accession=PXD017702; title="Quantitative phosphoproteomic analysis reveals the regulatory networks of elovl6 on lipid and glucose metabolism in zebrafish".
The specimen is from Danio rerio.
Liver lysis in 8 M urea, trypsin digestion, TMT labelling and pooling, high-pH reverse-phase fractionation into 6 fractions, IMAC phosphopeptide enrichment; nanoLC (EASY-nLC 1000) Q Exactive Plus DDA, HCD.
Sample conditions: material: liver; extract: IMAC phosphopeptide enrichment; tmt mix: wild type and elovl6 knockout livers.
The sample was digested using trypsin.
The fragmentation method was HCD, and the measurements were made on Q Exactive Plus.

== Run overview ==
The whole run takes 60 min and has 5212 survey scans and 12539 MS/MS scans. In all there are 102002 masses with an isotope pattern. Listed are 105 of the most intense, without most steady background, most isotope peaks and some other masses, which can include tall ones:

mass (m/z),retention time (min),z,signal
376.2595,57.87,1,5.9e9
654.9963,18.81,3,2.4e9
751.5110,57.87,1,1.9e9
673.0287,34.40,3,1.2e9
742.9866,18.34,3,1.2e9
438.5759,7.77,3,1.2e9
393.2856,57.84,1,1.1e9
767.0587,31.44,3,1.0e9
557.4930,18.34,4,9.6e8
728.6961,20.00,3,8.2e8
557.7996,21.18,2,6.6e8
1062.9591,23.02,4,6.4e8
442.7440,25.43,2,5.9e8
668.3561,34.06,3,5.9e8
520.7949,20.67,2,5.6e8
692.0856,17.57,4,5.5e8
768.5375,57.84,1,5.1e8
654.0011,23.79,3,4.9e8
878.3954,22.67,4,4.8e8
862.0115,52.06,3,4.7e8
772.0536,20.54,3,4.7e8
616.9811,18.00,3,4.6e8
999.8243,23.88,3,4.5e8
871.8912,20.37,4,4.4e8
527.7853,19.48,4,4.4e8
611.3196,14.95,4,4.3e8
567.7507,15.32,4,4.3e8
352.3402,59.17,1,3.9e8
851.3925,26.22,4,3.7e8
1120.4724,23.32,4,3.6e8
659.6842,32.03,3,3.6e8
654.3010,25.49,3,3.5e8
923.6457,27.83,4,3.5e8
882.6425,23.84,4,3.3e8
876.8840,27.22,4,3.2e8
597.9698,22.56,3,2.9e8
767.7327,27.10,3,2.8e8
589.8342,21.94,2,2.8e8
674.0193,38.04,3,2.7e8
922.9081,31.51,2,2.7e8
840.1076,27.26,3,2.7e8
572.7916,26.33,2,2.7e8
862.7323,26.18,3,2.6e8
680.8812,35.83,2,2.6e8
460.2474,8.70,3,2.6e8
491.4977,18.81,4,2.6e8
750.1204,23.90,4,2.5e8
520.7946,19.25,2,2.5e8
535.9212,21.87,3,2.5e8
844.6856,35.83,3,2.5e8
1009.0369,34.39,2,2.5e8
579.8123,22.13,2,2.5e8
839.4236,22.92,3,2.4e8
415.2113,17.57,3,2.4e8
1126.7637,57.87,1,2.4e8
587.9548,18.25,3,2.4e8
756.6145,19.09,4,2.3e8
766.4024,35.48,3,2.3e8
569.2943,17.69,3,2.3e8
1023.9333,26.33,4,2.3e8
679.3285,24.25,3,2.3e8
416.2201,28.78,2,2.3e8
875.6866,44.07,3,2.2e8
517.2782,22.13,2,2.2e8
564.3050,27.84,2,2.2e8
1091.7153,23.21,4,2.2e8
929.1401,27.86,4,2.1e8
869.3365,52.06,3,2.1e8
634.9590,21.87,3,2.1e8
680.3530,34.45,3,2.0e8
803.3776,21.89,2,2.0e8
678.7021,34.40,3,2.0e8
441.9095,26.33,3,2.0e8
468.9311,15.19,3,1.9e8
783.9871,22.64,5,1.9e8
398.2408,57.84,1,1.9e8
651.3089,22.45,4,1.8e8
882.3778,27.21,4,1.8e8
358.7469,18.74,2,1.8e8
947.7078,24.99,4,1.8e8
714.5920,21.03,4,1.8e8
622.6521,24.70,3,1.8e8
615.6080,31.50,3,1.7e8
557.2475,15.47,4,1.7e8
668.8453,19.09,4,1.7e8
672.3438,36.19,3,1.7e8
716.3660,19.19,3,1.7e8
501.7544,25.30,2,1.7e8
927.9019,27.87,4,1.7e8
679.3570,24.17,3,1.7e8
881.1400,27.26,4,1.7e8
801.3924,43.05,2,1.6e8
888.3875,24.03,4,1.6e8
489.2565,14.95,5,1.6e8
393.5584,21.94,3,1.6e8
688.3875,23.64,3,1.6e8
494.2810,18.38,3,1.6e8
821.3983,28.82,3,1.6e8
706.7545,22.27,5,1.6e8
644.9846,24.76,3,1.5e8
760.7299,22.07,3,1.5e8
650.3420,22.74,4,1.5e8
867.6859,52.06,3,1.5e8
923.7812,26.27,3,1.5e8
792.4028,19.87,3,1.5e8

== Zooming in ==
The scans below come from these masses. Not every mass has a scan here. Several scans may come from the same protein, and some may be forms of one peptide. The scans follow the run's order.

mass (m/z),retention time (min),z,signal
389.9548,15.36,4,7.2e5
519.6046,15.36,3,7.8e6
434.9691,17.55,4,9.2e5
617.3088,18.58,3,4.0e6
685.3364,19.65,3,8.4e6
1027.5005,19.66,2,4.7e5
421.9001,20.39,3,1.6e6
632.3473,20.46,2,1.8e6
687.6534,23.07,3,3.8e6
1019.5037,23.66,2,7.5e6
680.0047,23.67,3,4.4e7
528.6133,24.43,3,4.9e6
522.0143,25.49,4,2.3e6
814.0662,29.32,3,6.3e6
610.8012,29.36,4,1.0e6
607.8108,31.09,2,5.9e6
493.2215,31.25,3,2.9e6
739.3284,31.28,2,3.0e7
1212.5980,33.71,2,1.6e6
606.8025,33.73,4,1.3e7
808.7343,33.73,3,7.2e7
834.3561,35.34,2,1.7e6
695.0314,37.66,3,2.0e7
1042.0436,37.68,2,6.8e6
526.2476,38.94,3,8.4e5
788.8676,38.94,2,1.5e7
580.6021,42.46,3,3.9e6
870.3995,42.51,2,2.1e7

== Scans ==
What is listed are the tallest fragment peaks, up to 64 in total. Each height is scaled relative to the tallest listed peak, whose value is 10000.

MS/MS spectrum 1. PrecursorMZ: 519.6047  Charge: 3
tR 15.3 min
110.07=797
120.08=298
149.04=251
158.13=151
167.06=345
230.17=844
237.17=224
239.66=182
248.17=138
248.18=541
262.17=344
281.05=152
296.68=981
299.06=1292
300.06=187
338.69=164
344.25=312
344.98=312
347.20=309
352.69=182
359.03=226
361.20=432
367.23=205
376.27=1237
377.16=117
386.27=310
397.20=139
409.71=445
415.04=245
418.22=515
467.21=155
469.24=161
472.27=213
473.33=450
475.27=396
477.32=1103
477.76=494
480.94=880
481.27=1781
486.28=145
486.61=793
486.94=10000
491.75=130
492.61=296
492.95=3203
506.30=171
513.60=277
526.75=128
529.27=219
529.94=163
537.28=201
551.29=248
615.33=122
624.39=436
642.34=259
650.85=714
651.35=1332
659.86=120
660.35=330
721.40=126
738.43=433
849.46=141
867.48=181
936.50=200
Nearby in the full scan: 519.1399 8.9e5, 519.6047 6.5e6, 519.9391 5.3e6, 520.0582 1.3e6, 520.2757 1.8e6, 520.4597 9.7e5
Best candidate: (tmt)-RHS(ph)ENFTK(tmt) (confidence 99%)
Peak labels: 110.07 [Imm-H]; 120.08 [Imm-F]; 230.17 [tag ion]; 262.17 [b2²⁺]; 296.68 [b3-H3PO4²⁺]; 361.20 [b4-H3PO4²⁺]; 376.27 [y1]; 386.27 [b1]; 418.22 [b5-H3PO4²⁺]; 467.21 [b5²⁺]; 477.32 [y2]; 486.94 [p-H3PO4³⁺]; 491.75 [b6-H3PO4²⁺]; 506.30 [b2-NH3]; 513.60 [p-H2O³⁺]; 537.28 [y7-H3PO4²⁺]; 624.39 [y3]; 738.43 [y4]; 849.46 [y5-H2O]; 867.48 [y5]; 936.50 [y6-H3PO4]

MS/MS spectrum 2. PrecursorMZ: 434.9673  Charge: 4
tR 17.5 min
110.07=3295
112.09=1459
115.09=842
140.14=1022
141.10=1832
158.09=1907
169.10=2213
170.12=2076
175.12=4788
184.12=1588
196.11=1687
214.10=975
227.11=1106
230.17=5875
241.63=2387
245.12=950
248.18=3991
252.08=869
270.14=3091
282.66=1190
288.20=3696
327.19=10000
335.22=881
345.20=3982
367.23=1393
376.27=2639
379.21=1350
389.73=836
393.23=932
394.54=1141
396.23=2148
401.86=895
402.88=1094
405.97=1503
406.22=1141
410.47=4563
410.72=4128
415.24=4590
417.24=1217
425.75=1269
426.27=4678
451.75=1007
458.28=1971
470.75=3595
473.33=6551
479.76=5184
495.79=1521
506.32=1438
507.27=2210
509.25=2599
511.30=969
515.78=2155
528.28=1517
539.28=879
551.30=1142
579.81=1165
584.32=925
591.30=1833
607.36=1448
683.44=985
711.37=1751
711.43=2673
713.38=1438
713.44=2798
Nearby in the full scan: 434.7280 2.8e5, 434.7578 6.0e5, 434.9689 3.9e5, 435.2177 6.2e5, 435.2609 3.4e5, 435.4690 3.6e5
Best candidate: (tmt)-DLGS(ph)PEC(cam)HK(tmt)R (confidence 75%)
Peak labels: 110.07 [Imm-H]; 112.09 [Imm-R-NH3]; 158.09 [y1-NH3]; 175.12 [y1]; 230.17 [tag ion]; 335.22 [y3²⁺]; 345.20 [b1]; 410.47 [p-H3PO4⁴⁺]; 410.72 [p-H3PO4⁴⁺ 13C]; 415.24 [y4²⁺]; 458.28 [b2]; 470.75 [y5-H2O²⁺]; 479.76 [y5²⁺]; 528.28 [y6²⁺]; 584.32 [b4-H3PO4]; 591.30 [y8-H3PO4²⁺]

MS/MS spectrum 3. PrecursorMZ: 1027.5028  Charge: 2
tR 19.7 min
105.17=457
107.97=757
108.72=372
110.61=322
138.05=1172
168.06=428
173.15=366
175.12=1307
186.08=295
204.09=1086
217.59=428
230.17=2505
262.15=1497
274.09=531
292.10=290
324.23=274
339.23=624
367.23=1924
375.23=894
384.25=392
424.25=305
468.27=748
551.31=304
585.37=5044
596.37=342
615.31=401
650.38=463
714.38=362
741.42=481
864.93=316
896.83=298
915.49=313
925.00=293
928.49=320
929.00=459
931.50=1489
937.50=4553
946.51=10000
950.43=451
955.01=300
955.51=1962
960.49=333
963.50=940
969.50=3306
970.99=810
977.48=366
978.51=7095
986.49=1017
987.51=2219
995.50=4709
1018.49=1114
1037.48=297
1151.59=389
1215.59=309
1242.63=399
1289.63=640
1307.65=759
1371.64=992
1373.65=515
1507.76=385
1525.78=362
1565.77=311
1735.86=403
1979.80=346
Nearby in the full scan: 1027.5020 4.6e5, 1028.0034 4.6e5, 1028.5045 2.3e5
Best candidate: (tmt)-HTM(ox)VSQGTQSS(ph)PILSR (confidence 95%)
Peak labels: 175.12 [y1]; 230.17 [tag ion]; 262.15 [y2]; 324.23 [internal PIL]; 339.23 [a1]; 367.23 [b1]; 375.23 [y3]; 468.27 [b2]; 551.31 [b3-CH4SO]; 585.37 [y5]; 615.31 [b3]; 650.38 [b4-CH4SO]; 714.38 [b4]; 741.42 [y7-H3PO4]; 950.43 [y8-NH3]; 978.51 [p-H3PO4²⁺]; 986.49 [b7]; 995.50 [p-CH4SO²⁺]; 1018.49 [p-H2O²⁺]; 1151.59 [b9-CH4SO]; 1215.59 [b9]; 1242.63 [y12-H3PO4]; 1371.64 [b11-H3PO4]

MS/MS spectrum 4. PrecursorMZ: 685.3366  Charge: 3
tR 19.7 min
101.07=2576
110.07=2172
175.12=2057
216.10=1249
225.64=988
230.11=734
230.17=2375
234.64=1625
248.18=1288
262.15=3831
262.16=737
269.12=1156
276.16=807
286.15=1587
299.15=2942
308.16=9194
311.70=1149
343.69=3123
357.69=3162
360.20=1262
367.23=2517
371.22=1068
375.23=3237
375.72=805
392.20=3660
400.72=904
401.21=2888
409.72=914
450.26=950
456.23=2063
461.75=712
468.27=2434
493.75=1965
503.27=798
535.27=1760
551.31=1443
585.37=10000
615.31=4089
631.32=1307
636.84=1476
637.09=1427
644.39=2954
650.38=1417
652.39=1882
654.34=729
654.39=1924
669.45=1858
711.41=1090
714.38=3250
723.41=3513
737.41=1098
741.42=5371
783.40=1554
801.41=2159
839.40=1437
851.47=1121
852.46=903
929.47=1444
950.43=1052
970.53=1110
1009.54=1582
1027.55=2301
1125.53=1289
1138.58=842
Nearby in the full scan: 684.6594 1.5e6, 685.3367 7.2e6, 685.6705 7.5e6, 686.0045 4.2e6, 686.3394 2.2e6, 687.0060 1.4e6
The same neutral mass as scan 3, in a different charge state and at about the same time. The peaks in common include that scan's b1, b2, b3, b4, y1, y2, y3 and y5.
Best candidate: (tmt)-HTM(ox)VSQGTQSS(ph)PILSR (confidence 98%)
Peak labels: 101.07 [Imm-Q]; 110.07 [Imm-H]; 175.12 [y1]; 216.10 [internal SQ]; 225.64 [b2-H2O²⁺]; 230.11 [internal TQ]; 230.17 [tag ion]; 234.64 [b2²⁺]; 262.15 [y2]; 299.15 [b3-H2O²⁺]; 308.16 [b3²⁺]; 357.69 [b4²⁺]; 367.23 [b1]; 371.22 [y7-H3PO4²⁺]; 375.23 [y3]; 392.20 [b5-H2O²⁺]; 401.21 [b5²⁺]; 450.26 [b2-H2O]; 456.23 [b6-H2O²⁺]; 468.27 [b2]; 493.75 [b7²⁺]; 535.27 [b8-H2O²⁺]; 551.31 [b3-CH4SO]; 585.37 [y5]; 615.31 [b3]; 650.38 [b4-CH4SO]; 654.39 [y6-H3PO4]; 714.38 [b4]; 737.41 [b5-CH4SO]; 741.42 [y7-H3PO4]; 783.40 [b5-H2O]; 801.41 [b5]; 839.40 [y7]; 929.47 [b6]; 950.43 [y8-NH3]; 970.53 [y9-H3PO4]; 1027.55 [y10-H3PO4]; 1125.53 [y10]

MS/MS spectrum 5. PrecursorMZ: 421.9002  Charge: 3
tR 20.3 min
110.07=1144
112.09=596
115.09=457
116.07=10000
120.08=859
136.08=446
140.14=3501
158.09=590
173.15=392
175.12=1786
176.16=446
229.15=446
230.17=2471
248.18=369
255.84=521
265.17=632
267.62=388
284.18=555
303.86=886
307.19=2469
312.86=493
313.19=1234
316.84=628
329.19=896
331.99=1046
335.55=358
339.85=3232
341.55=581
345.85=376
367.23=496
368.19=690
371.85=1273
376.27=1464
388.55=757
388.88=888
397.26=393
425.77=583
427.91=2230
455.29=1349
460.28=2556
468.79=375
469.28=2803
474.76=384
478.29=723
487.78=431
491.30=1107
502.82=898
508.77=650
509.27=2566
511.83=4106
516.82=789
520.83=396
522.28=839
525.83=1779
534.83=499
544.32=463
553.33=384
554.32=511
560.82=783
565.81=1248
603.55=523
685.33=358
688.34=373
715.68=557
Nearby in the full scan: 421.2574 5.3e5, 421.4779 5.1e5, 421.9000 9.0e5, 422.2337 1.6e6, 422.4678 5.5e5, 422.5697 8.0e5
Best candidate: (tmt)-HS(ph)K(tmt)GSLP (confidence 99%)
Peak labels: 110.07 [Imm-H]; 116.07 [y1]; 229.15 [y2]; 230.17 [tag ion]; 267.62 [b2²⁺]; 367.23 [b1]; 397.26 [b3-H3PO4²⁺]; 425.77 [b4-H3PO4²⁺]; 469.28 [b5-H3PO4²⁺]; 474.76 [b4²⁺]; 509.27 [b5-H2O²⁺]; 525.83 [b6-H3PO4²⁺]; 565.81 [b6-H2O²⁺]

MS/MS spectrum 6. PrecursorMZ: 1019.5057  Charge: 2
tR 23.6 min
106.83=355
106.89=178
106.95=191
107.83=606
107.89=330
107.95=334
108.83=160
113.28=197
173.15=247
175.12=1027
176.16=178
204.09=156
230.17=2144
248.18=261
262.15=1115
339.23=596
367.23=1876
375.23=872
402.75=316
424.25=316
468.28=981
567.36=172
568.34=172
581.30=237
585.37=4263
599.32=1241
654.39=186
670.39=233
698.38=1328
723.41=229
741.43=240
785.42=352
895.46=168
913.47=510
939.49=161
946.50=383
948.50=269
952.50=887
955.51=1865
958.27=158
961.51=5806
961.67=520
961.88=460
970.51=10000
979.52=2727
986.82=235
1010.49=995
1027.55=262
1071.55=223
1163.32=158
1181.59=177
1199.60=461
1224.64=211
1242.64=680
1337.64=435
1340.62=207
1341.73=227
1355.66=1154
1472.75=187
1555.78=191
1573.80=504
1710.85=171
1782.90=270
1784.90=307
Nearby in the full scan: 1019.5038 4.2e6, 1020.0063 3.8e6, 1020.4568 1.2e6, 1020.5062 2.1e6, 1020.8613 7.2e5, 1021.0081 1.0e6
Against scan 4, the neutral mass is about 15.99 Da lighter. Shared peaks include that scan's b1, b2, y1, y2, y3 and y5. Moved by the same mass: that scan's b3 to 599.32, b4 to 698.38, b5 to 785.42, b6 to 913.47.
Best candidate: (tmt)-HTMVSQGTQSS(ph)PILSR (confidence 98%)
Peak labels: 175.12 [y1]; 230.17 [tag ion]; 262.15 [y2]; 339.23 [a1]; 367.23 [b1]; 375.23 [y3]; 468.28 [b2]; 567.36 [y5-H2O]; 568.34 [y5-NH3]; 581.30 [b3-H2O]; 585.37 [y5]; 599.32 [b3]; 654.39 [y6-H3PO4]; 670.39 [a4]; 698.38 [b4]; 741.43 [y7-H3PO4]; 785.42 [b5]; 895.46 [b6-H2O]; 913.47 [b6]; 1010.49 [p-H2O²⁺]; 1027.55 [y10-H3PO4]; 1071.55 [b8]; 1181.59 [b9-H2O]; 1199.60 [b9]; 1242.64 [y12-H3PO4]; 1340.62 [y12]; 1355.66 [b11-H3PO4]; 1472.75 [y14-H3PO4]; 1573.80 [y15-H3PO4]

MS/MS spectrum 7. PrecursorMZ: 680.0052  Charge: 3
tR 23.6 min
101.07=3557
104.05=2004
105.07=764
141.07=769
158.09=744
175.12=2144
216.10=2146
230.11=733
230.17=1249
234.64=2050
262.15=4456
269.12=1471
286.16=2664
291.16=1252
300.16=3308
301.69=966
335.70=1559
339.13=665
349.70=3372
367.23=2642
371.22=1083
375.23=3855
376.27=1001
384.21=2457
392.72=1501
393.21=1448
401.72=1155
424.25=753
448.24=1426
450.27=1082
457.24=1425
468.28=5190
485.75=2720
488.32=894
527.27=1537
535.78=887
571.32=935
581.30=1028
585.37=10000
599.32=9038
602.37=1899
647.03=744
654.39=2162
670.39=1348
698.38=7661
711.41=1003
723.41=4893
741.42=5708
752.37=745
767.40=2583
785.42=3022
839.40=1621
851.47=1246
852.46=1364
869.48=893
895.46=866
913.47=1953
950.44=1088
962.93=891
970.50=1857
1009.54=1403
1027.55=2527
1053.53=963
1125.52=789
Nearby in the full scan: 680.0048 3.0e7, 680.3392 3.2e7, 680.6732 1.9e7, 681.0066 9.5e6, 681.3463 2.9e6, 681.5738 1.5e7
Same neutral mass as scan 6, at another charge and at about the same time. The peaks in common include scan 6's b3, b4, b5, b6, y1, y2, y3 and y5.
Best candidate: (tmt)-HTMVSQGTQSS(ph)PILSR (confidence 99%)
Peak labels: 101.07 [Imm-Q]; 104.05 [Imm-M]; 158.09 [y1-NH3]; 175.12 [y1]; 216.10 [internal SQ]; 230.11 [internal TQ]; 230.17 [tag ion]; 234.64 [b2²⁺]; 262.15 [y2]; 291.16 [b3-H2O²⁺]; 300.16 [b3²⁺]; 349.70 [b4²⁺]; 367.23 [b1]; 371.22 [y7-H3PO4²⁺]; 375.23 [y3]; 384.21 [b5-H2O²⁺]; 393.21 [b5²⁺]; 448.24 [b6-H2O²⁺]; 450.27 [b2-H2O]; 457.24 [b6²⁺]; 468.28 [b2]; 485.75 [b7²⁺]; 488.32 [y4]; 527.27 [b8-H2O²⁺]; 571.32 [a3]; 581.30 [b3-H2O]; 585.37 [y5]; 599.32 [b3]; 654.39 [y6-H3PO4]; 670.39 [a4]; 698.38 [b4]; 741.42 [y7-H3PO4]; 752.37 [y6]; 767.40 [b5-H2O]; 785.42 [b5]; 839.40 [y7]; 869.48 [y8-H3PO4]; 895.46 [b6-H2O]; 913.47 [b6]; 950.44 [y8-NH3]; 970.50 [b7]; 1027.55 [y10-H3PO4]; 1053.53 [b8-H2O]; 1125.52 [y10]

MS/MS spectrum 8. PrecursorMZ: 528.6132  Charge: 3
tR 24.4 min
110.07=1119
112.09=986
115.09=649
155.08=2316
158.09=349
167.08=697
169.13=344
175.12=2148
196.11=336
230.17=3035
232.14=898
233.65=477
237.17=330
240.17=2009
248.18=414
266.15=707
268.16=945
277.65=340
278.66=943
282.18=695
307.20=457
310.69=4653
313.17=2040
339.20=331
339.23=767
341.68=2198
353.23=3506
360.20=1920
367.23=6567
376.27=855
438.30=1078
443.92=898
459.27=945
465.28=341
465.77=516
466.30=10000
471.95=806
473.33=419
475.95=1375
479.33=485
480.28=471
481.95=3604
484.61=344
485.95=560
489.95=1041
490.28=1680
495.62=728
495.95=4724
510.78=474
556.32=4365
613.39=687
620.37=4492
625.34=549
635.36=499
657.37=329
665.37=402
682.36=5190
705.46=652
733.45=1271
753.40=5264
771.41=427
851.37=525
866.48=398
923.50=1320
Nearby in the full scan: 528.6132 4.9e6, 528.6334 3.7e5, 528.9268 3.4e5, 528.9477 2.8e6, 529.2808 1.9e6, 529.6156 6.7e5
Best candidate: (tmt)-HVPGIAGS(ph)PVQGR (confidence 99%)
Peak labels: 110.07 [Imm-H]; 112.09 [Imm-R-NH3]; 155.08 [internal PG]; 158.09 [y1-NH3]; 175.12 [y1]; 230.17 [tag ion]; 232.14 [y2]; 233.65 [b2²⁺]; 268.16 [internal PGI]; 278.66 [y5²⁺]; 282.18 [b3²⁺]; 310.69 [b4²⁺]; 313.17 [y6-H3PO4²⁺]; 339.20 [internal PGIA]; 339.23 [a1]; 341.68 [y7-H3PO4²⁺]; 360.20 [y3]; 367.23 [b1]; 438.30 [a2]; 459.27 [y4]; 465.77 [b8-H3PO4²⁺]; 466.30 [b2]; 495.95 [p-H3PO4³⁺]; 510.78 [y11-H3PO4²⁺]; 556.32 [y5]; 620.37 [b4]; 625.34 [y6-H3PO4]; 682.36 [y7-H3PO4]; 705.46 [a5]; 733.45 [b5]; 753.40 [y8-H3PO4]; 851.37 [y8]; 866.48 [y9-H3PO4]; 923.50 [y10-H3PO4]

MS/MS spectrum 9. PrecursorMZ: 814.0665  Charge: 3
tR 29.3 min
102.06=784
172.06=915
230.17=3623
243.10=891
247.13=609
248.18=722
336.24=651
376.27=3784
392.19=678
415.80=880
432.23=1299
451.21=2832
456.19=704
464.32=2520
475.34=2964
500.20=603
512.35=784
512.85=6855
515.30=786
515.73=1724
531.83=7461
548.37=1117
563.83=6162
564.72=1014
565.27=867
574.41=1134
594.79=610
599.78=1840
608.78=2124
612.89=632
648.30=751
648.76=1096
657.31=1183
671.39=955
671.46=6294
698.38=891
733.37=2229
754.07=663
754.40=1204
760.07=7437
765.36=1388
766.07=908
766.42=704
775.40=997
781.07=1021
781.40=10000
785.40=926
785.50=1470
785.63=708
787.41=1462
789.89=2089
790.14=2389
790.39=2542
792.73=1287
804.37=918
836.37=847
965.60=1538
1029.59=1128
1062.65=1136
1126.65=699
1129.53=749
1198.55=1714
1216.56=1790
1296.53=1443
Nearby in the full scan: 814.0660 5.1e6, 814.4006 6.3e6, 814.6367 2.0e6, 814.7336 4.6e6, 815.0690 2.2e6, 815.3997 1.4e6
Best candidate: (tmt)-SDS(ph)REDEVSPPM(ox)NPVVK(tmt) (confidence 95%) or (tmt)-S(ph)DSREDEVSPPM(ox)NPVVK(tmt) (confidence 5%)
The site of the modification is ambiguous.
Peak labels for the first candidate: 102.06 [Imm-E]; 230.17 [tag ion]; 336.24 [y4²⁺]; 376.27 [y1]; 432.23 [b2]; 451.21 [b6-H3PO4²⁺]; 456.19 [internal PPM(ox)N]; 475.34 [y2]; 500.20 [b6²⁺]; 515.30 [y7²⁺]; 515.73 [b7-H3PO4²⁺]; 531.83 [y8-CH4SO²⁺]; 563.83 [y8²⁺]; 564.72 [b7²⁺]; 565.27 [b8-H3PO4²⁺]; 574.41 [y3]; 608.78 [b9-H3PO4²⁺]; 648.76 [b9-H2O²⁺]; 657.31 [b10-H3PO4²⁺]; 671.46 [y4]; 781.40 [p-H3PO4³⁺]; 785.50 [y5]; 792.73 [p-CH4SO³⁺]; 836.37 [b13-H3PO4²⁺]; 965.60 [y7-CH4SO]; 1029.59 [y7]; 1062.65 [y8-CH4SO]; 1126.65 [y8]; 1129.53 [b8-H3PO4]; 1216.56 [b9-H3PO4]; 1296.53 [b9-H2O]

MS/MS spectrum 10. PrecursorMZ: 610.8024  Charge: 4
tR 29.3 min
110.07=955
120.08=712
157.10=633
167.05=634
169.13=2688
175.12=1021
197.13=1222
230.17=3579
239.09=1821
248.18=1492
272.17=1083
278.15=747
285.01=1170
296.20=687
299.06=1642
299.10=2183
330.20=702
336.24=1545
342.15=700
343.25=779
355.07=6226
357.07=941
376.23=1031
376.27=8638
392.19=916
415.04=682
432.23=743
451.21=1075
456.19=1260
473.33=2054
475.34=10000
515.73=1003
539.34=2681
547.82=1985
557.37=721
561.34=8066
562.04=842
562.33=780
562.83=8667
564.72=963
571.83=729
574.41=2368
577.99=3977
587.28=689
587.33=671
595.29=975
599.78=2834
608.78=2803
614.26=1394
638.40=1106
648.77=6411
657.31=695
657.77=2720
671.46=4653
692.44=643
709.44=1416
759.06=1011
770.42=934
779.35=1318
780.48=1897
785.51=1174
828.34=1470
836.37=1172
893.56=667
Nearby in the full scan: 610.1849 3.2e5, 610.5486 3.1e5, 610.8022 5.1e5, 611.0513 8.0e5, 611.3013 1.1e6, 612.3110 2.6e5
Same neutral mass as scan 9, in a different charge state and at about the same time. The peaks in common include scan 9's b2, b7²⁺, y1, y2, y3, y4, y4²⁺ and y5.
Best candidate: (tmt)-SDS(ph)REDEVSPPM(ox)NPVVK(tmt) (confidence 85%) or (tmt)-S(ph)DSREDEVSPPM(ox)NPVVK(tmt) (confidence 15%)
The site of the modification is ambiguous.
Peak labels for the first candidate: 230.17 [tag ion]; 296.20 [internal PVV]; 336.24 [y4²⁺]; 342.15 [internal PPM(ox)]; 376.27 [y1]; 432.23 [b2]; 451.21 [b6-H3PO4²⁺]; 456.19 [internal PPM(ox)N]; 475.34 [y2]; 515.73 [b7-H3PO4²⁺]; 564.72 [b7²⁺]; 574.41 [y3]; 608.78 [b9-H3PO4²⁺]; 614.26 [b8²⁺]; 648.77 [b9-H2O²⁺]; 657.31 [b10-H3PO4²⁺]; 657.77 [b9²⁺]; 671.46 [y4]; 779.35 [b12-H3PO4²⁺]; 785.51 [y5]; 828.34 [b12²⁺]; 836.37 [b13-H3PO4²⁺]

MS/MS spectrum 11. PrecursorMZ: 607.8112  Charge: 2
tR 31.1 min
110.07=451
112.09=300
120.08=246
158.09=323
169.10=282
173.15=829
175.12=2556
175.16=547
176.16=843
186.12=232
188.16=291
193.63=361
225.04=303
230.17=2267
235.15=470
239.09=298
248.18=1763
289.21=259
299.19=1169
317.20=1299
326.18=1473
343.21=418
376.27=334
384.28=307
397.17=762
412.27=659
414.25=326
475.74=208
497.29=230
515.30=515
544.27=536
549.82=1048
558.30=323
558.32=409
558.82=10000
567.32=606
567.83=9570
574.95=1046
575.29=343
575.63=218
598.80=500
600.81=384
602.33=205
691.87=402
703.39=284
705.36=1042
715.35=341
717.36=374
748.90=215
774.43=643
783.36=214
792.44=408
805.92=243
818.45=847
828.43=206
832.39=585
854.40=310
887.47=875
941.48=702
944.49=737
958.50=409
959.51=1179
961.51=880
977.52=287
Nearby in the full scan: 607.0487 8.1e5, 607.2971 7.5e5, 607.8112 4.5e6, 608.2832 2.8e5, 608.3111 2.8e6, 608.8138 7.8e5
Best candidate: (tmt)-S(ph)IFGSAPAR (confidence 99%)
Peak labels: 112.09 [Imm-R-NH3]; 120.08 [Imm-F]; 158.09 [y1-NH3]; 175.12 [y1]; 230.17 [tag ion]; 326.18 [y3-NH3]; 343.21 [y3]; 397.17 [b1]; 412.27 [b2-H3PO4]; 414.25 [y4]; 558.30 [y6]; 558.82 [p-H3PO4²⁺]; 598.80 [p-H2O²⁺]; 703.39 [b5-H3PO4]; 705.36 [y7]; 774.43 [b6-H3PO4]; 783.36 [b5-H2O]; 818.45 [y8]; 854.40 [b6-H2O]

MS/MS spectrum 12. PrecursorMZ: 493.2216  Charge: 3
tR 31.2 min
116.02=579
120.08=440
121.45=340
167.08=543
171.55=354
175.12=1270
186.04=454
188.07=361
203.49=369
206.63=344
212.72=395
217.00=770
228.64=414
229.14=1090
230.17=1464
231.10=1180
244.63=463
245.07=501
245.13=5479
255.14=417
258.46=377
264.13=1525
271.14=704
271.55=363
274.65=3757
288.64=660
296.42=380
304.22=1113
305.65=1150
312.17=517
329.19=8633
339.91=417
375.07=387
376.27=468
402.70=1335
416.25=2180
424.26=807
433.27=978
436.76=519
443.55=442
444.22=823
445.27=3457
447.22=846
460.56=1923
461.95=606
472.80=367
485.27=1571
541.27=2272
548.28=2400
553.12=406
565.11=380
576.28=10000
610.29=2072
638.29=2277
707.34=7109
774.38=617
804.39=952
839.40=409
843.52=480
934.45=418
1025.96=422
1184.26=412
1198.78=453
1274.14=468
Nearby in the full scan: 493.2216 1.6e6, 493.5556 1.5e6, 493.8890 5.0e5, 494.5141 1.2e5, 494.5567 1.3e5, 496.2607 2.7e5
Best candidate: (tmt)-WC(cam)PPS(ph)PDGPR (confidence 99%)
Peak labels: 175.12 [y1]; 230.17 [tag ion]; 255.14 [y2-NH3]; 271.14 [y5²⁺]; 305.65 [y6-H3PO4²⁺]; 312.17 [y3-NH3]; 329.19 [y3]; 402.70 [y8-H3PO4²⁺]; 416.25 [b1]; 444.22 [y4]; 460.56 [p-H3PO4³⁺]; 541.27 [y5]; 548.28 [a2]; 576.28 [b2]; 610.29 [y6-H3PO4]; 707.34 [y7-H3PO4]; 804.39 [y8-H3PO4]; 839.40 [b5-H3PO4]

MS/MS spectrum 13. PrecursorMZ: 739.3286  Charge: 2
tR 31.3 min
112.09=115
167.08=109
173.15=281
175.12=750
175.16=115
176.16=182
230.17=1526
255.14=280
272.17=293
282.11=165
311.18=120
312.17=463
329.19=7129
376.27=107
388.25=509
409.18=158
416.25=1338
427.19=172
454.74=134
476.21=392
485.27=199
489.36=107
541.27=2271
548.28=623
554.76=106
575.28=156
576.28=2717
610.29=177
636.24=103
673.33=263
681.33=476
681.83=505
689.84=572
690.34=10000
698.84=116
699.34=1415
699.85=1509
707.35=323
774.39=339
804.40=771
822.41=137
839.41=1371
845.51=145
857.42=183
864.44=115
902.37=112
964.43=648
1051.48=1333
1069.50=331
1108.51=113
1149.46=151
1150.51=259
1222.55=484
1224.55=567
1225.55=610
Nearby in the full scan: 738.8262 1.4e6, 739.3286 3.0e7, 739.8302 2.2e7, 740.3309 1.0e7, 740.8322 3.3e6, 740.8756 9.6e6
The same neutral mass as scan 12, in a different charge state and at about the same time. The peaks in common include scan 12's b1, b2, y1, y3 and y5.
Best candidate: (tmt)-WC(cam)PPS(ph)PDGPR (confidence 99%)
Peak labels: 112.09 [Imm-R-NH3]; 175.12 [y1]; 230.17 [tag ion]; 255.14 [y2-NH3]; 272.17 [y2]; 311.18 [y3-H2O]; 312.17 [y3-NH3]; 329.19 [y3]; 388.25 [a1]; 416.25 [b1]; 427.19 [y4-NH3]; 541.27 [y5]; 548.28 [a2]; 576.28 [b2]; 610.29 [y6-H3PO4]; 673.33 [b3]; 690.34 [p-H3PO4²⁺]; 707.35 [y7-H3PO4]; 804.40 [y8-H3PO4]; 839.41 [b5-H3PO4]; 902.37 [y8]; 964.43 [y9-H3PO4]; 1051.48 [b7-H3PO4]; 1108.51 [b8-H3PO4]; 1149.46 [b7]

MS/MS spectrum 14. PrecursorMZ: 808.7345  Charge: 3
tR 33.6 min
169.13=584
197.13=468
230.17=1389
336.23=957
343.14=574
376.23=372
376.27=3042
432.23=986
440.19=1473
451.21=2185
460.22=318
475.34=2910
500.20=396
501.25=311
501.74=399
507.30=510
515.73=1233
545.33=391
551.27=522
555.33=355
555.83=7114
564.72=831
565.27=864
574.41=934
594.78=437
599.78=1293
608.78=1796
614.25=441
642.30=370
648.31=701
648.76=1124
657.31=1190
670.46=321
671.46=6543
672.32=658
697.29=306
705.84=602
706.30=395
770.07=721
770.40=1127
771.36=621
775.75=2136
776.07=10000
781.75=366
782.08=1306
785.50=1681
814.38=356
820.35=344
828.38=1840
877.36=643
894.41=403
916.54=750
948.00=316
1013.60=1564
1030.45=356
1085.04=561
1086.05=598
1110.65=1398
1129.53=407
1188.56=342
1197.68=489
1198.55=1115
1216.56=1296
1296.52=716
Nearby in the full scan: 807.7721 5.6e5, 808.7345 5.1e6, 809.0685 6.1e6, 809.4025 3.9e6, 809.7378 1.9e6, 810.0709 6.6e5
Relative to scan 9, the neutral mass is about 16.00 Da lighter. The peaks in common include that scan's b6²⁺, b7²⁺, y1, y2, y3, y4, y4²⁺ and y5. Moved by the same mass, divided by the ion's charge: scan 9's y7 to 1013.60, y7²⁺ to 507.30, y8 to 1110.65, y8²⁺ to 555.83.
Best candidate: (tmt)-SDS(ph)REDEVSPPMNPVVK(tmt) (confidence 95%)
Peak labels: 169.13 [internal PV-CO]; 197.13 [internal PV]; 230.17 [tag ion]; 336.23 [y4²⁺]; 343.14 [internal PMN]; 376.27 [y1]; 432.23 [b2]; 440.19 [internal PPMN]; 451.21 [b6-H3PO4²⁺]; 475.34 [y2]; 500.20 [b6²⁺]; 501.25 [b3-H3PO4]; 507.30 [y7²⁺]; 515.73 [b7-H3PO4²⁺]; 555.83 [y8²⁺]; 564.72 [b7²⁺]; 565.27 [b8-H3PO4²⁺]; 574.41 [y3]; 608.78 [b9-H3PO4²⁺]; 614.25 [b8²⁺]; 648.76 [b9-H2O²⁺]; 657.31 [b10-H3PO4²⁺]; 671.46 [y4]; 697.29 [b10-H2O²⁺]; 705.84 [b11-H3PO4²⁺]; 706.30 [b10²⁺]; 771.36 [b12-H3PO4²⁺]; 776.07 [p-H3PO4³⁺]; 785.50 [y5]; 828.38 [b13-H3PO4²⁺]; 877.36 [b13²⁺]; 916.54 [y6]; 948.00 [y15-H3PO4²⁺]; 1013.60 [y7]; 1030.45 [b7-H3PO4]; 1110.65 [y8]; 1129.53 [b8-H3PO4]; 1197.68 [y9]; 1216.56 [b9-H3PO4]; 1296.52 [b9-H2O]

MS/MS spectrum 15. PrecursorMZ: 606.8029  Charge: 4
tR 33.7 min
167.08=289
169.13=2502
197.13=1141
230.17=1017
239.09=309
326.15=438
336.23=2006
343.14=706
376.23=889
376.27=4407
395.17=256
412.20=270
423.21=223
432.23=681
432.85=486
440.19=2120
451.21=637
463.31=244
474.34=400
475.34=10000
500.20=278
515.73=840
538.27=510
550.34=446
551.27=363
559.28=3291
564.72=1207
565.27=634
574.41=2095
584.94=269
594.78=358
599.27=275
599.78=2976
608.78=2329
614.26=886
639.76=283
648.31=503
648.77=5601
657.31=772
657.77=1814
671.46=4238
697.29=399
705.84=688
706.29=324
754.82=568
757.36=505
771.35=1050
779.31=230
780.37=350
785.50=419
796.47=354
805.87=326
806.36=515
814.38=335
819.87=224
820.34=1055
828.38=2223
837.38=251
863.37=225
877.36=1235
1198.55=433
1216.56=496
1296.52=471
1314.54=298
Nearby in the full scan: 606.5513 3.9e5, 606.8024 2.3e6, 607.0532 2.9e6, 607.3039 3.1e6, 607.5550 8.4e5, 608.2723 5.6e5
Same neutral mass as scan 14, in a different charge state and at about the same time. Recurring here: that scan's b8²⁺, b13²⁺, y1, y2, y3, y4, y4²⁺ and y5.
Best candidate: (tmt)-SDS(ph)REDEVSPPMNPVVK(tmt) (confidence 95%)
Peak labels: 169.13 [internal PV-CO]; 197.13 [internal PV]; 230.17 [tag ion]; 326.15 [internal PPM]; 336.23 [y4²⁺]; 343.14 [internal PMN]; 376.27 [y1]; 432.23 [b2]; 440.19 [internal PPMN]; 451.21 [b6-H3PO4²⁺]; 475.34 [y2]; 500.20 [b6²⁺]; 515.73 [b7-H3PO4²⁺]; 564.72 [b7²⁺]; 565.27 [b8-H3PO4²⁺]; 574.41 [y3]; 608.78 [b9-H3PO4²⁺]; 614.26 [b8²⁺]; 648.77 [b9-H2O²⁺]; 657.31 [b10-H3PO4²⁺]; 657.77 [b9²⁺]; 671.46 [y4]; 697.29 [b10-H2O²⁺]; 705.84 [b11-H3PO4²⁺]; 754.82 [b11²⁺]; 771.35 [b12-H3PO4²⁺]; 785.50 [y5]; 820.34 [b12²⁺]; 828.38 [b13-H3PO4²⁺]; 877.36 [b13²⁺]; 1216.56 [b9-H3PO4]; 1296.52 [b9-H2O]; 1314.54 [b9]

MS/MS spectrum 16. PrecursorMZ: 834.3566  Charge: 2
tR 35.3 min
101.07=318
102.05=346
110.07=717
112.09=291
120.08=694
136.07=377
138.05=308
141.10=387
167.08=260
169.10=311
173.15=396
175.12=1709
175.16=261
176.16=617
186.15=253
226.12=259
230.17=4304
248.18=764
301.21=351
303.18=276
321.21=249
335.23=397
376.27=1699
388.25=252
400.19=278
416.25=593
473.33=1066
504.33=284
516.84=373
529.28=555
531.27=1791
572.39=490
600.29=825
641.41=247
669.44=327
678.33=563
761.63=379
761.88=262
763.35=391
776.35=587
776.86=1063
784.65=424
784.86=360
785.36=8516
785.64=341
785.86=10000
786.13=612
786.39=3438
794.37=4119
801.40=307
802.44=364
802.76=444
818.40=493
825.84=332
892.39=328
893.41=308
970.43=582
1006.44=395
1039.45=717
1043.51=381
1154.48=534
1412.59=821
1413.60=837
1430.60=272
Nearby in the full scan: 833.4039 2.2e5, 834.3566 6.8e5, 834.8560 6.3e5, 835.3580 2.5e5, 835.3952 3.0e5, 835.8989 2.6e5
Best candidate: (tmt)-WDS(ph)YENFNQR (confidence 99%)
Peak labels: 101.07 [Imm-Q]; 102.05 [Imm-E]; 112.09 [Imm-R-NH3]; 120.08 [Imm-F]; 136.07 [Imm-Y]; 175.12 [y1]; 230.17 [tag ion]; 303.18 [y2]; 388.25 [a1]; 400.19 [y3-NH3]; 416.25 [b1]; 531.27 [b2]; 600.29 [b3-H3PO4]; 678.33 [y5]; 763.35 [b4-H3PO4]; 785.36 [p-H3PO4²⁺]; 785.86 [p-H3PO4²⁺ 13C]; 825.84 [p-NH3²⁺]; 892.39 [b5-H3PO4]; 970.43 [y7]; 1006.44 [b6-H3PO4]; 1039.45 [y8-H3PO4]; 1154.48 [y9-H3PO4]

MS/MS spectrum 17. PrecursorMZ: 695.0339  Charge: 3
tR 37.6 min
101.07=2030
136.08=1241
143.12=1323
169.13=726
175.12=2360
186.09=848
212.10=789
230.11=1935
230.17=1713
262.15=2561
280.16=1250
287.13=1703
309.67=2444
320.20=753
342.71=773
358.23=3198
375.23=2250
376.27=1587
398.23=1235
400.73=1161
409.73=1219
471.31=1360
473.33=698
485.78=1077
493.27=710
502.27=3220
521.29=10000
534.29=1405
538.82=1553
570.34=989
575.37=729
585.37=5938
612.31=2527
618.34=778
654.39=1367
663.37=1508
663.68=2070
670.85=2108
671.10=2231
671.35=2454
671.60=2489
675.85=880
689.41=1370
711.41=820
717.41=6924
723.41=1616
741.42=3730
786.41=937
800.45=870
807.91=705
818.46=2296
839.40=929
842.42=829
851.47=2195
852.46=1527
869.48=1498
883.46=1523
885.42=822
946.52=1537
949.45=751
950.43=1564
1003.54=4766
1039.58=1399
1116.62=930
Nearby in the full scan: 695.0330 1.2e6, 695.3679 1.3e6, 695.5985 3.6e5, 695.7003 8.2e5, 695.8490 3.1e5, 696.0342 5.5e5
Best candidate: (tmt)-QYPVTQGIQSS(ph)PILSR (confidence 99%)
Peak labels: 101.07 [Imm-Q]; 136.08 [Imm-Y]; 175.12 [y1]; 186.09 [internal QG]; 212.10 [internal TQ-H2O]; 230.11 [internal TQ]; 230.17 [tag ion]; 262.15 [y2]; 287.13 [internal TQG]; 358.23 [b1]; 375.23 [y3]; 521.29 [b2]; 585.37 [y5]; 618.34 [b3]; 654.39 [y6-H3PO4]; 689.41 [a4]; 717.41 [b4]; 741.42 [y7-H3PO4]; 800.45 [b5-H2O]; 818.46 [b5]; 839.40 [y7]; 869.48 [y8-H3PO4]; 946.52 [b6]; 949.45 [y8-H2O]; 950.43 [y8-NH3]; 1003.54 [b7]; 1039.58 [y10-H3PO4]; 1116.62 [b8]

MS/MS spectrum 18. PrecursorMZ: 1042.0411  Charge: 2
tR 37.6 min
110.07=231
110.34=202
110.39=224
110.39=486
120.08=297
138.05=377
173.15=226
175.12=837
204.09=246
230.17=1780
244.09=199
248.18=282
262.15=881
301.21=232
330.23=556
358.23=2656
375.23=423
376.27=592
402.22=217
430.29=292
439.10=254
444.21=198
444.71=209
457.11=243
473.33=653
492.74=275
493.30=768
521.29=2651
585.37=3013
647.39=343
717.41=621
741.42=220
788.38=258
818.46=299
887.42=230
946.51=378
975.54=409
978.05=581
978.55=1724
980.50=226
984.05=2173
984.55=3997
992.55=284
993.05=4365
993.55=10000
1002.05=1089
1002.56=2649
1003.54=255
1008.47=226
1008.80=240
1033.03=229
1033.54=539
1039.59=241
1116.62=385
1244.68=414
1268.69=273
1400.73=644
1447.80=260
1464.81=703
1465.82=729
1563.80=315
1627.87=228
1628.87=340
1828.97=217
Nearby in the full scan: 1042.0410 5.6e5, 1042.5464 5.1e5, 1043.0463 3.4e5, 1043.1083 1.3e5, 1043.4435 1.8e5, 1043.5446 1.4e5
Same neutral mass as scan 17, at another charge and at about the same time. Recurring here: that scan's b5, b6, b7, b8, y1, y2, y3 and y5.
Best candidate: (tmt)-QYPVTQGIQSS(ph)PILSR (confidence 90%) or (tmt)-QYPVTQGIQS(ph)SPILSR (confidence 10%)
The site of the modification is ambiguous.
Peak labels for the first candidate: 175.12 [y1]; 230.17 [tag ion]; 262.15 [y2]; 330.23 [a1]; 358.23 [b1]; 375.23 [y3]; 493.30 [a2]; 521.29 [b2]; 585.37 [y5]; 717.41 [b4]; 741.42 [y7-H3PO4]; 818.46 [b5]; 946.51 [b6]; 993.05 [p-H3PO4²⁺]; 993.55 [p-H3PO4²⁺ 13C]; 1003.54 [b7]; 1033.03 [p-H2O²⁺]; 1033.54 [p-H2O²⁺ 13C]; 1039.59 [y10-H3PO4]; 1116.62 [b8]; 1244.68 [b9]; 1268.69 [y12-H3PO4]; 1400.73 [b11-H3PO4]; 1464.81 [y14-H3PO4]; 1465.82 [y14-H3PO4 13C]; 1627.87 [y15-H3PO4]; 1628.87 [y15-H3PO4 13C]

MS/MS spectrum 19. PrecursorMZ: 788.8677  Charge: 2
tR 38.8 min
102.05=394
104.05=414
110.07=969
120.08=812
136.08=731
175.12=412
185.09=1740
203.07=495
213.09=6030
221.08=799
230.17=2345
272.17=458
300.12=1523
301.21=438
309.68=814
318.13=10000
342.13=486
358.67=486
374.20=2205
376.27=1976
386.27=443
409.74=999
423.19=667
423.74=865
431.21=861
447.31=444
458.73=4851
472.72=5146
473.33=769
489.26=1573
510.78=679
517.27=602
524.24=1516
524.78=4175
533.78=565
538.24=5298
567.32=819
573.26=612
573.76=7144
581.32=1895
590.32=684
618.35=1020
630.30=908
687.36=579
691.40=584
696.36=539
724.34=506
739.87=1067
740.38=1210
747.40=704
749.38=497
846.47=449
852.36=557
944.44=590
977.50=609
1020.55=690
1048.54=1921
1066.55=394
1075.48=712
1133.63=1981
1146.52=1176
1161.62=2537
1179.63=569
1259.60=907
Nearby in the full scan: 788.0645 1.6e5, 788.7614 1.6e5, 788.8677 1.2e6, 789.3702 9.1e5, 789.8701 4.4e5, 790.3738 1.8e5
Best candidate: (tmt)-RYS(ph)EVMALPDS (confidence 99%)
Peak labels: 102.05 [Imm-E]; 104.05 [Imm-M]; 136.08 [Imm-Y]; 185.09 [internal PD-CO]; 203.07 [y2-H2O]; 213.09 [internal PD]; 221.08 [y2]; 230.17 [tag ion]; 300.12 [y3-H2O]; 318.13 [y3]; 386.27 [b1]; 423.74 [b5-H3PO4²⁺]; 431.21 [y4]; 472.72 [b5²⁺]; 489.26 [b6-H3PO4²⁺]; 524.78 [b7-H3PO4²⁺]; 538.24 [b6²⁺]; 573.76 [b7²⁺]; 581.32 [b8-H3PO4²⁺]; 618.35 [b3-H3PO4]; 630.30 [b8²⁺]; 687.36 [b10-H3PO4²⁺]; 739.87 [p-H3PO4²⁺]; 740.38 [p-H3PO4²⁺ 13C]; 747.40 [b4-H3PO4]; 846.47 [b5-H3PO4]; 944.44 [b5]; 977.50 [b6-H3PO4]; 1048.54 [b7-H3PO4]; 1075.48 [b6]; 1146.52 [b7]; 1161.62 [b8-H3PO4]; 1259.60 [b8]

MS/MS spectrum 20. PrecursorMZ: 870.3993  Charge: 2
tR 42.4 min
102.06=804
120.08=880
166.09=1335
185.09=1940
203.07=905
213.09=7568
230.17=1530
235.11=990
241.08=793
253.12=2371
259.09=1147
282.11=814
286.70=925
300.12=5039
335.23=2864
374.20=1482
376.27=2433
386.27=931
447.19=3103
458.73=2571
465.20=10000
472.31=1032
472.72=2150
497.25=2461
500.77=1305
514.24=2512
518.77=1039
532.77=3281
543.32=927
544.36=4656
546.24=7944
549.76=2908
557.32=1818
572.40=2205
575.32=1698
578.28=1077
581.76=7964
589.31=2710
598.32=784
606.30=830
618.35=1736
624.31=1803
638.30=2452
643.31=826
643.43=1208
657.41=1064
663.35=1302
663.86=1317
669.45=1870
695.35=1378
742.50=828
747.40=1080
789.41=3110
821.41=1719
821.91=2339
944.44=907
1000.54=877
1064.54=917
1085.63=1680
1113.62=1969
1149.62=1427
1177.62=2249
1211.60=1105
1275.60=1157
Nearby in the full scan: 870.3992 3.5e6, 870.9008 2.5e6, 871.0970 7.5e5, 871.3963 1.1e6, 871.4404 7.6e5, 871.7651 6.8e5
Best candidate: (tmt)-RYS(ph)EVM(ox)ALPDSF (confidence 99%)
Peak labels: 102.06 [Imm-E]; 120.08 [Imm-F]; 166.09 [y1]; 185.09 [internal PD-CO]; 203.07 [internal DS]; 213.09 [internal PD]; 230.17 [tag ion]; 235.11 [y2-H2O]; 253.12 [y2]; 282.11 [internal PDS-H2O]; 300.12 [internal PDS]; 386.27 [b1]; 447.19 [y4-H2O]; 465.20 [y4]; 497.25 [b6-H3PO4²⁺]; 532.77 [b7-H3PO4²⁺]; 546.24 [b6²⁺]; 578.28 [y5]; 581.76 [b7²⁺]; 589.31 [b8-H3PO4²⁺]; 618.35 [b3-H3PO4]; 638.30 [b8²⁺]; 695.35 [b10-H3PO4²⁺]; 747.40 [b4-H3PO4]; 821.41 [p-H3PO4²⁺]; 821.91 [p-H3PO4²⁺ 13C]; 944.44 [b5]; 1064.54 [b7-H3PO4]; 1177.62 [b8-H3PO4]; 1211.60 [b8-CH4SO]; 1275.60 [b8]

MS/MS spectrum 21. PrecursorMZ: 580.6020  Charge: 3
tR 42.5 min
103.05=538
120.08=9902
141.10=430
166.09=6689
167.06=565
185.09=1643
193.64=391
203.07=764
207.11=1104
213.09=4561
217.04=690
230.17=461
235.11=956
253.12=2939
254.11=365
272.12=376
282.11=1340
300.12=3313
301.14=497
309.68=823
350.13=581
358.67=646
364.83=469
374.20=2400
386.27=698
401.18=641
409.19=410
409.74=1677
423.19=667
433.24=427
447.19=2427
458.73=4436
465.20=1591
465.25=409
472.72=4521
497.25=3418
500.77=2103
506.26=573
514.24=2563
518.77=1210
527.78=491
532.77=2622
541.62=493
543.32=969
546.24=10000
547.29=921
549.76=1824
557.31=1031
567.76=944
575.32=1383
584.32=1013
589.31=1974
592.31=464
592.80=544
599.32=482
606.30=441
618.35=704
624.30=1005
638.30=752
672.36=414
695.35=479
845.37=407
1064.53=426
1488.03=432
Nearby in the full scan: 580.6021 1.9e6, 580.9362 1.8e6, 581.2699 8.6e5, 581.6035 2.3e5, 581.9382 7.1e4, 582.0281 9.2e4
Same neutral mass as scan 20, at another charge and at about the same time. Shared peaks include scan 20's b1, b6²⁺, b8²⁺, y1, y2 and y4.
Best candidate: (tmt)-RYS(ph)EVM(ox)ALPDSF (confidence 99%)
Peak labels: 120.08 [Imm-F]; 166.09 [y1]; 185.09 [internal PD-CO]; 193.64 [b1²⁺]; 203.07 [internal DS]; 213.09 [internal PD]; 230.17 [tag ion]; 235.11 [y2-H2O]; 253.12 [y2]; 282.11 [internal PDS-H2O]; 300.12 [internal PDS]; 309.68 [b3-H3PO4²⁺]; 350.13 [y3-H2O]; 358.67 [b3²⁺]; 374.20 [b4-H3PO4²⁺]; 386.27 [b1]; 423.19 [b4²⁺]; 447.19 [y4-H2O]; 465.20 [y4]; 472.72 [b5²⁺]; 497.25 [b6-H3PO4²⁺]; 532.77 [b7-H3PO4²⁺]; 546.24 [b6²⁺]; 589.31 [b8-H3PO4²⁺]; 618.35 [b3-H3PO4]; 638.30 [b8²⁺]; 695.35 [b10-H3PO4²⁺]; 845.37 [b4]; 1064.53 [b7-H3PO4]

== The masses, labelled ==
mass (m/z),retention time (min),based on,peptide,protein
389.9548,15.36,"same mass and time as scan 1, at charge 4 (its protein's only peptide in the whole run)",(tmt)-RHS(ph)ENFTK(tmt),wdcp (rests on one peptide)
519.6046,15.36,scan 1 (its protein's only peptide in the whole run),(tmt)-RHS(ph)ENFTK(tmt),wdcp (rests on one peptide)
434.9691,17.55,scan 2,(tmt)-DLGS(ph)PEC(cam)HK(tmt)R (uncertain),"plce1, if the peptide is right"
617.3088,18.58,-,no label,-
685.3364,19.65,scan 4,(tmt)-HTM(ox)VSQGTQSS(ph)PILSR,tns1b
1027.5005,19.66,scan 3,(tmt)-HTM(ox)VSQGTQSS(ph)PILSR,tns1b
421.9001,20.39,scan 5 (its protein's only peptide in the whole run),(tmt)-HS(ph)K(tmt)GSLP,mtx2 (rests on one peptide)
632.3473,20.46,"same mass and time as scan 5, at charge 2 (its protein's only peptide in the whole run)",(tmt)-HS(ph)K(tmt)GSLP,mtx2 (rests on one peptide)
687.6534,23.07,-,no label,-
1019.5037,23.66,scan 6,(tmt)-HTMVSQGTQSS(ph)PILSR,tns1b
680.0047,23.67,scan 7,(tmt)-HTMVSQGTQSS(ph)PILSR,tns1b
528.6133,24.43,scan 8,(tmt)-HVPGIAGS(ph)PVQGR,tns1b
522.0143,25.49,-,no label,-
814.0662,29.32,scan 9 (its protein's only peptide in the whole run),(tmt)-SDS(ph)REDEVSPPM(ox)NPVVK(tmt) (site uncertain),prkar1aa (rests on one peptide)
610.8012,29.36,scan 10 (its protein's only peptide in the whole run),(tmt)-SDS(ph)REDEVSPPM(ox)NPVVK(tmt) (site uncertain),prkar1aa (rests on one peptide)
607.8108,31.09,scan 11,(tmt)-S(ph)IFGSAPAR,plce1
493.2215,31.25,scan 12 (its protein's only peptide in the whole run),(tmt)-WC(cam)PPS(ph)PDGPR,gigyf2 (rests on one peptide)
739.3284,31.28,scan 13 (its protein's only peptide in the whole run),(tmt)-WC(cam)PPS(ph)PDGPR,gigyf2 (rests on one peptide)
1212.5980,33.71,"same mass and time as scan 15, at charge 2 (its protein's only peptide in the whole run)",(tmt)-SDS(ph)REDEVSPPMNPVVK(tmt),prkar1aa (rests on one peptide)
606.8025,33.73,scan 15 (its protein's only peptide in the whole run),(tmt)-SDS(ph)REDEVSPPMNPVVK(tmt),prkar1aa (rests on one peptide)
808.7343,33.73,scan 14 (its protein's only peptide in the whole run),(tmt)-SDS(ph)REDEVSPPMNPVVK(tmt),prkar1aa (rests on one peptide)
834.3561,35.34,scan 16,(tmt)-WDS(ph)YENFNQR,tns1b
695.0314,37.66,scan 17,(tmt)-QYPVTQGIQSS(ph)PILSR,tns1b
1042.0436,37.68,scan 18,(tmt)-QYPVTQGIQSS(ph)PILSR (site uncertain),tns1b
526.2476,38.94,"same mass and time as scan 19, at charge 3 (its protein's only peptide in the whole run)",(tmt)-RYS(ph)EVMALPDS,pklr (rests on one peptide)
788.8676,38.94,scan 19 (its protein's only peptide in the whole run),(tmt)-RYS(ph)EVMALPDS,pklr (rests on one peptide)
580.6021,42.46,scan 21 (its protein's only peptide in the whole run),(tmt)-RYS(ph)EVM(ox)ALPDSF,pklr (rests on one peptide)
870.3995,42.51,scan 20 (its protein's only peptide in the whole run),(tmt)-RYS(ph)EVM(ox)ALPDSF,pklr (rests on one peptide)

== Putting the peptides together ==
- Scans 3, 4, 6, 7, 8, 16, 17 and 18: 4 peptides of Tensin-1 isoform X1 (tns1b, A0A8M9PT37). These scans cover residues 467-476 and 1300-1344 of its 1830 residues.
- Scans 19, 20 and 21: 2 peptides of Pyruvate kinase (pklr, Q7SXK3). These scans cover residues 7-18 of its 538 residues.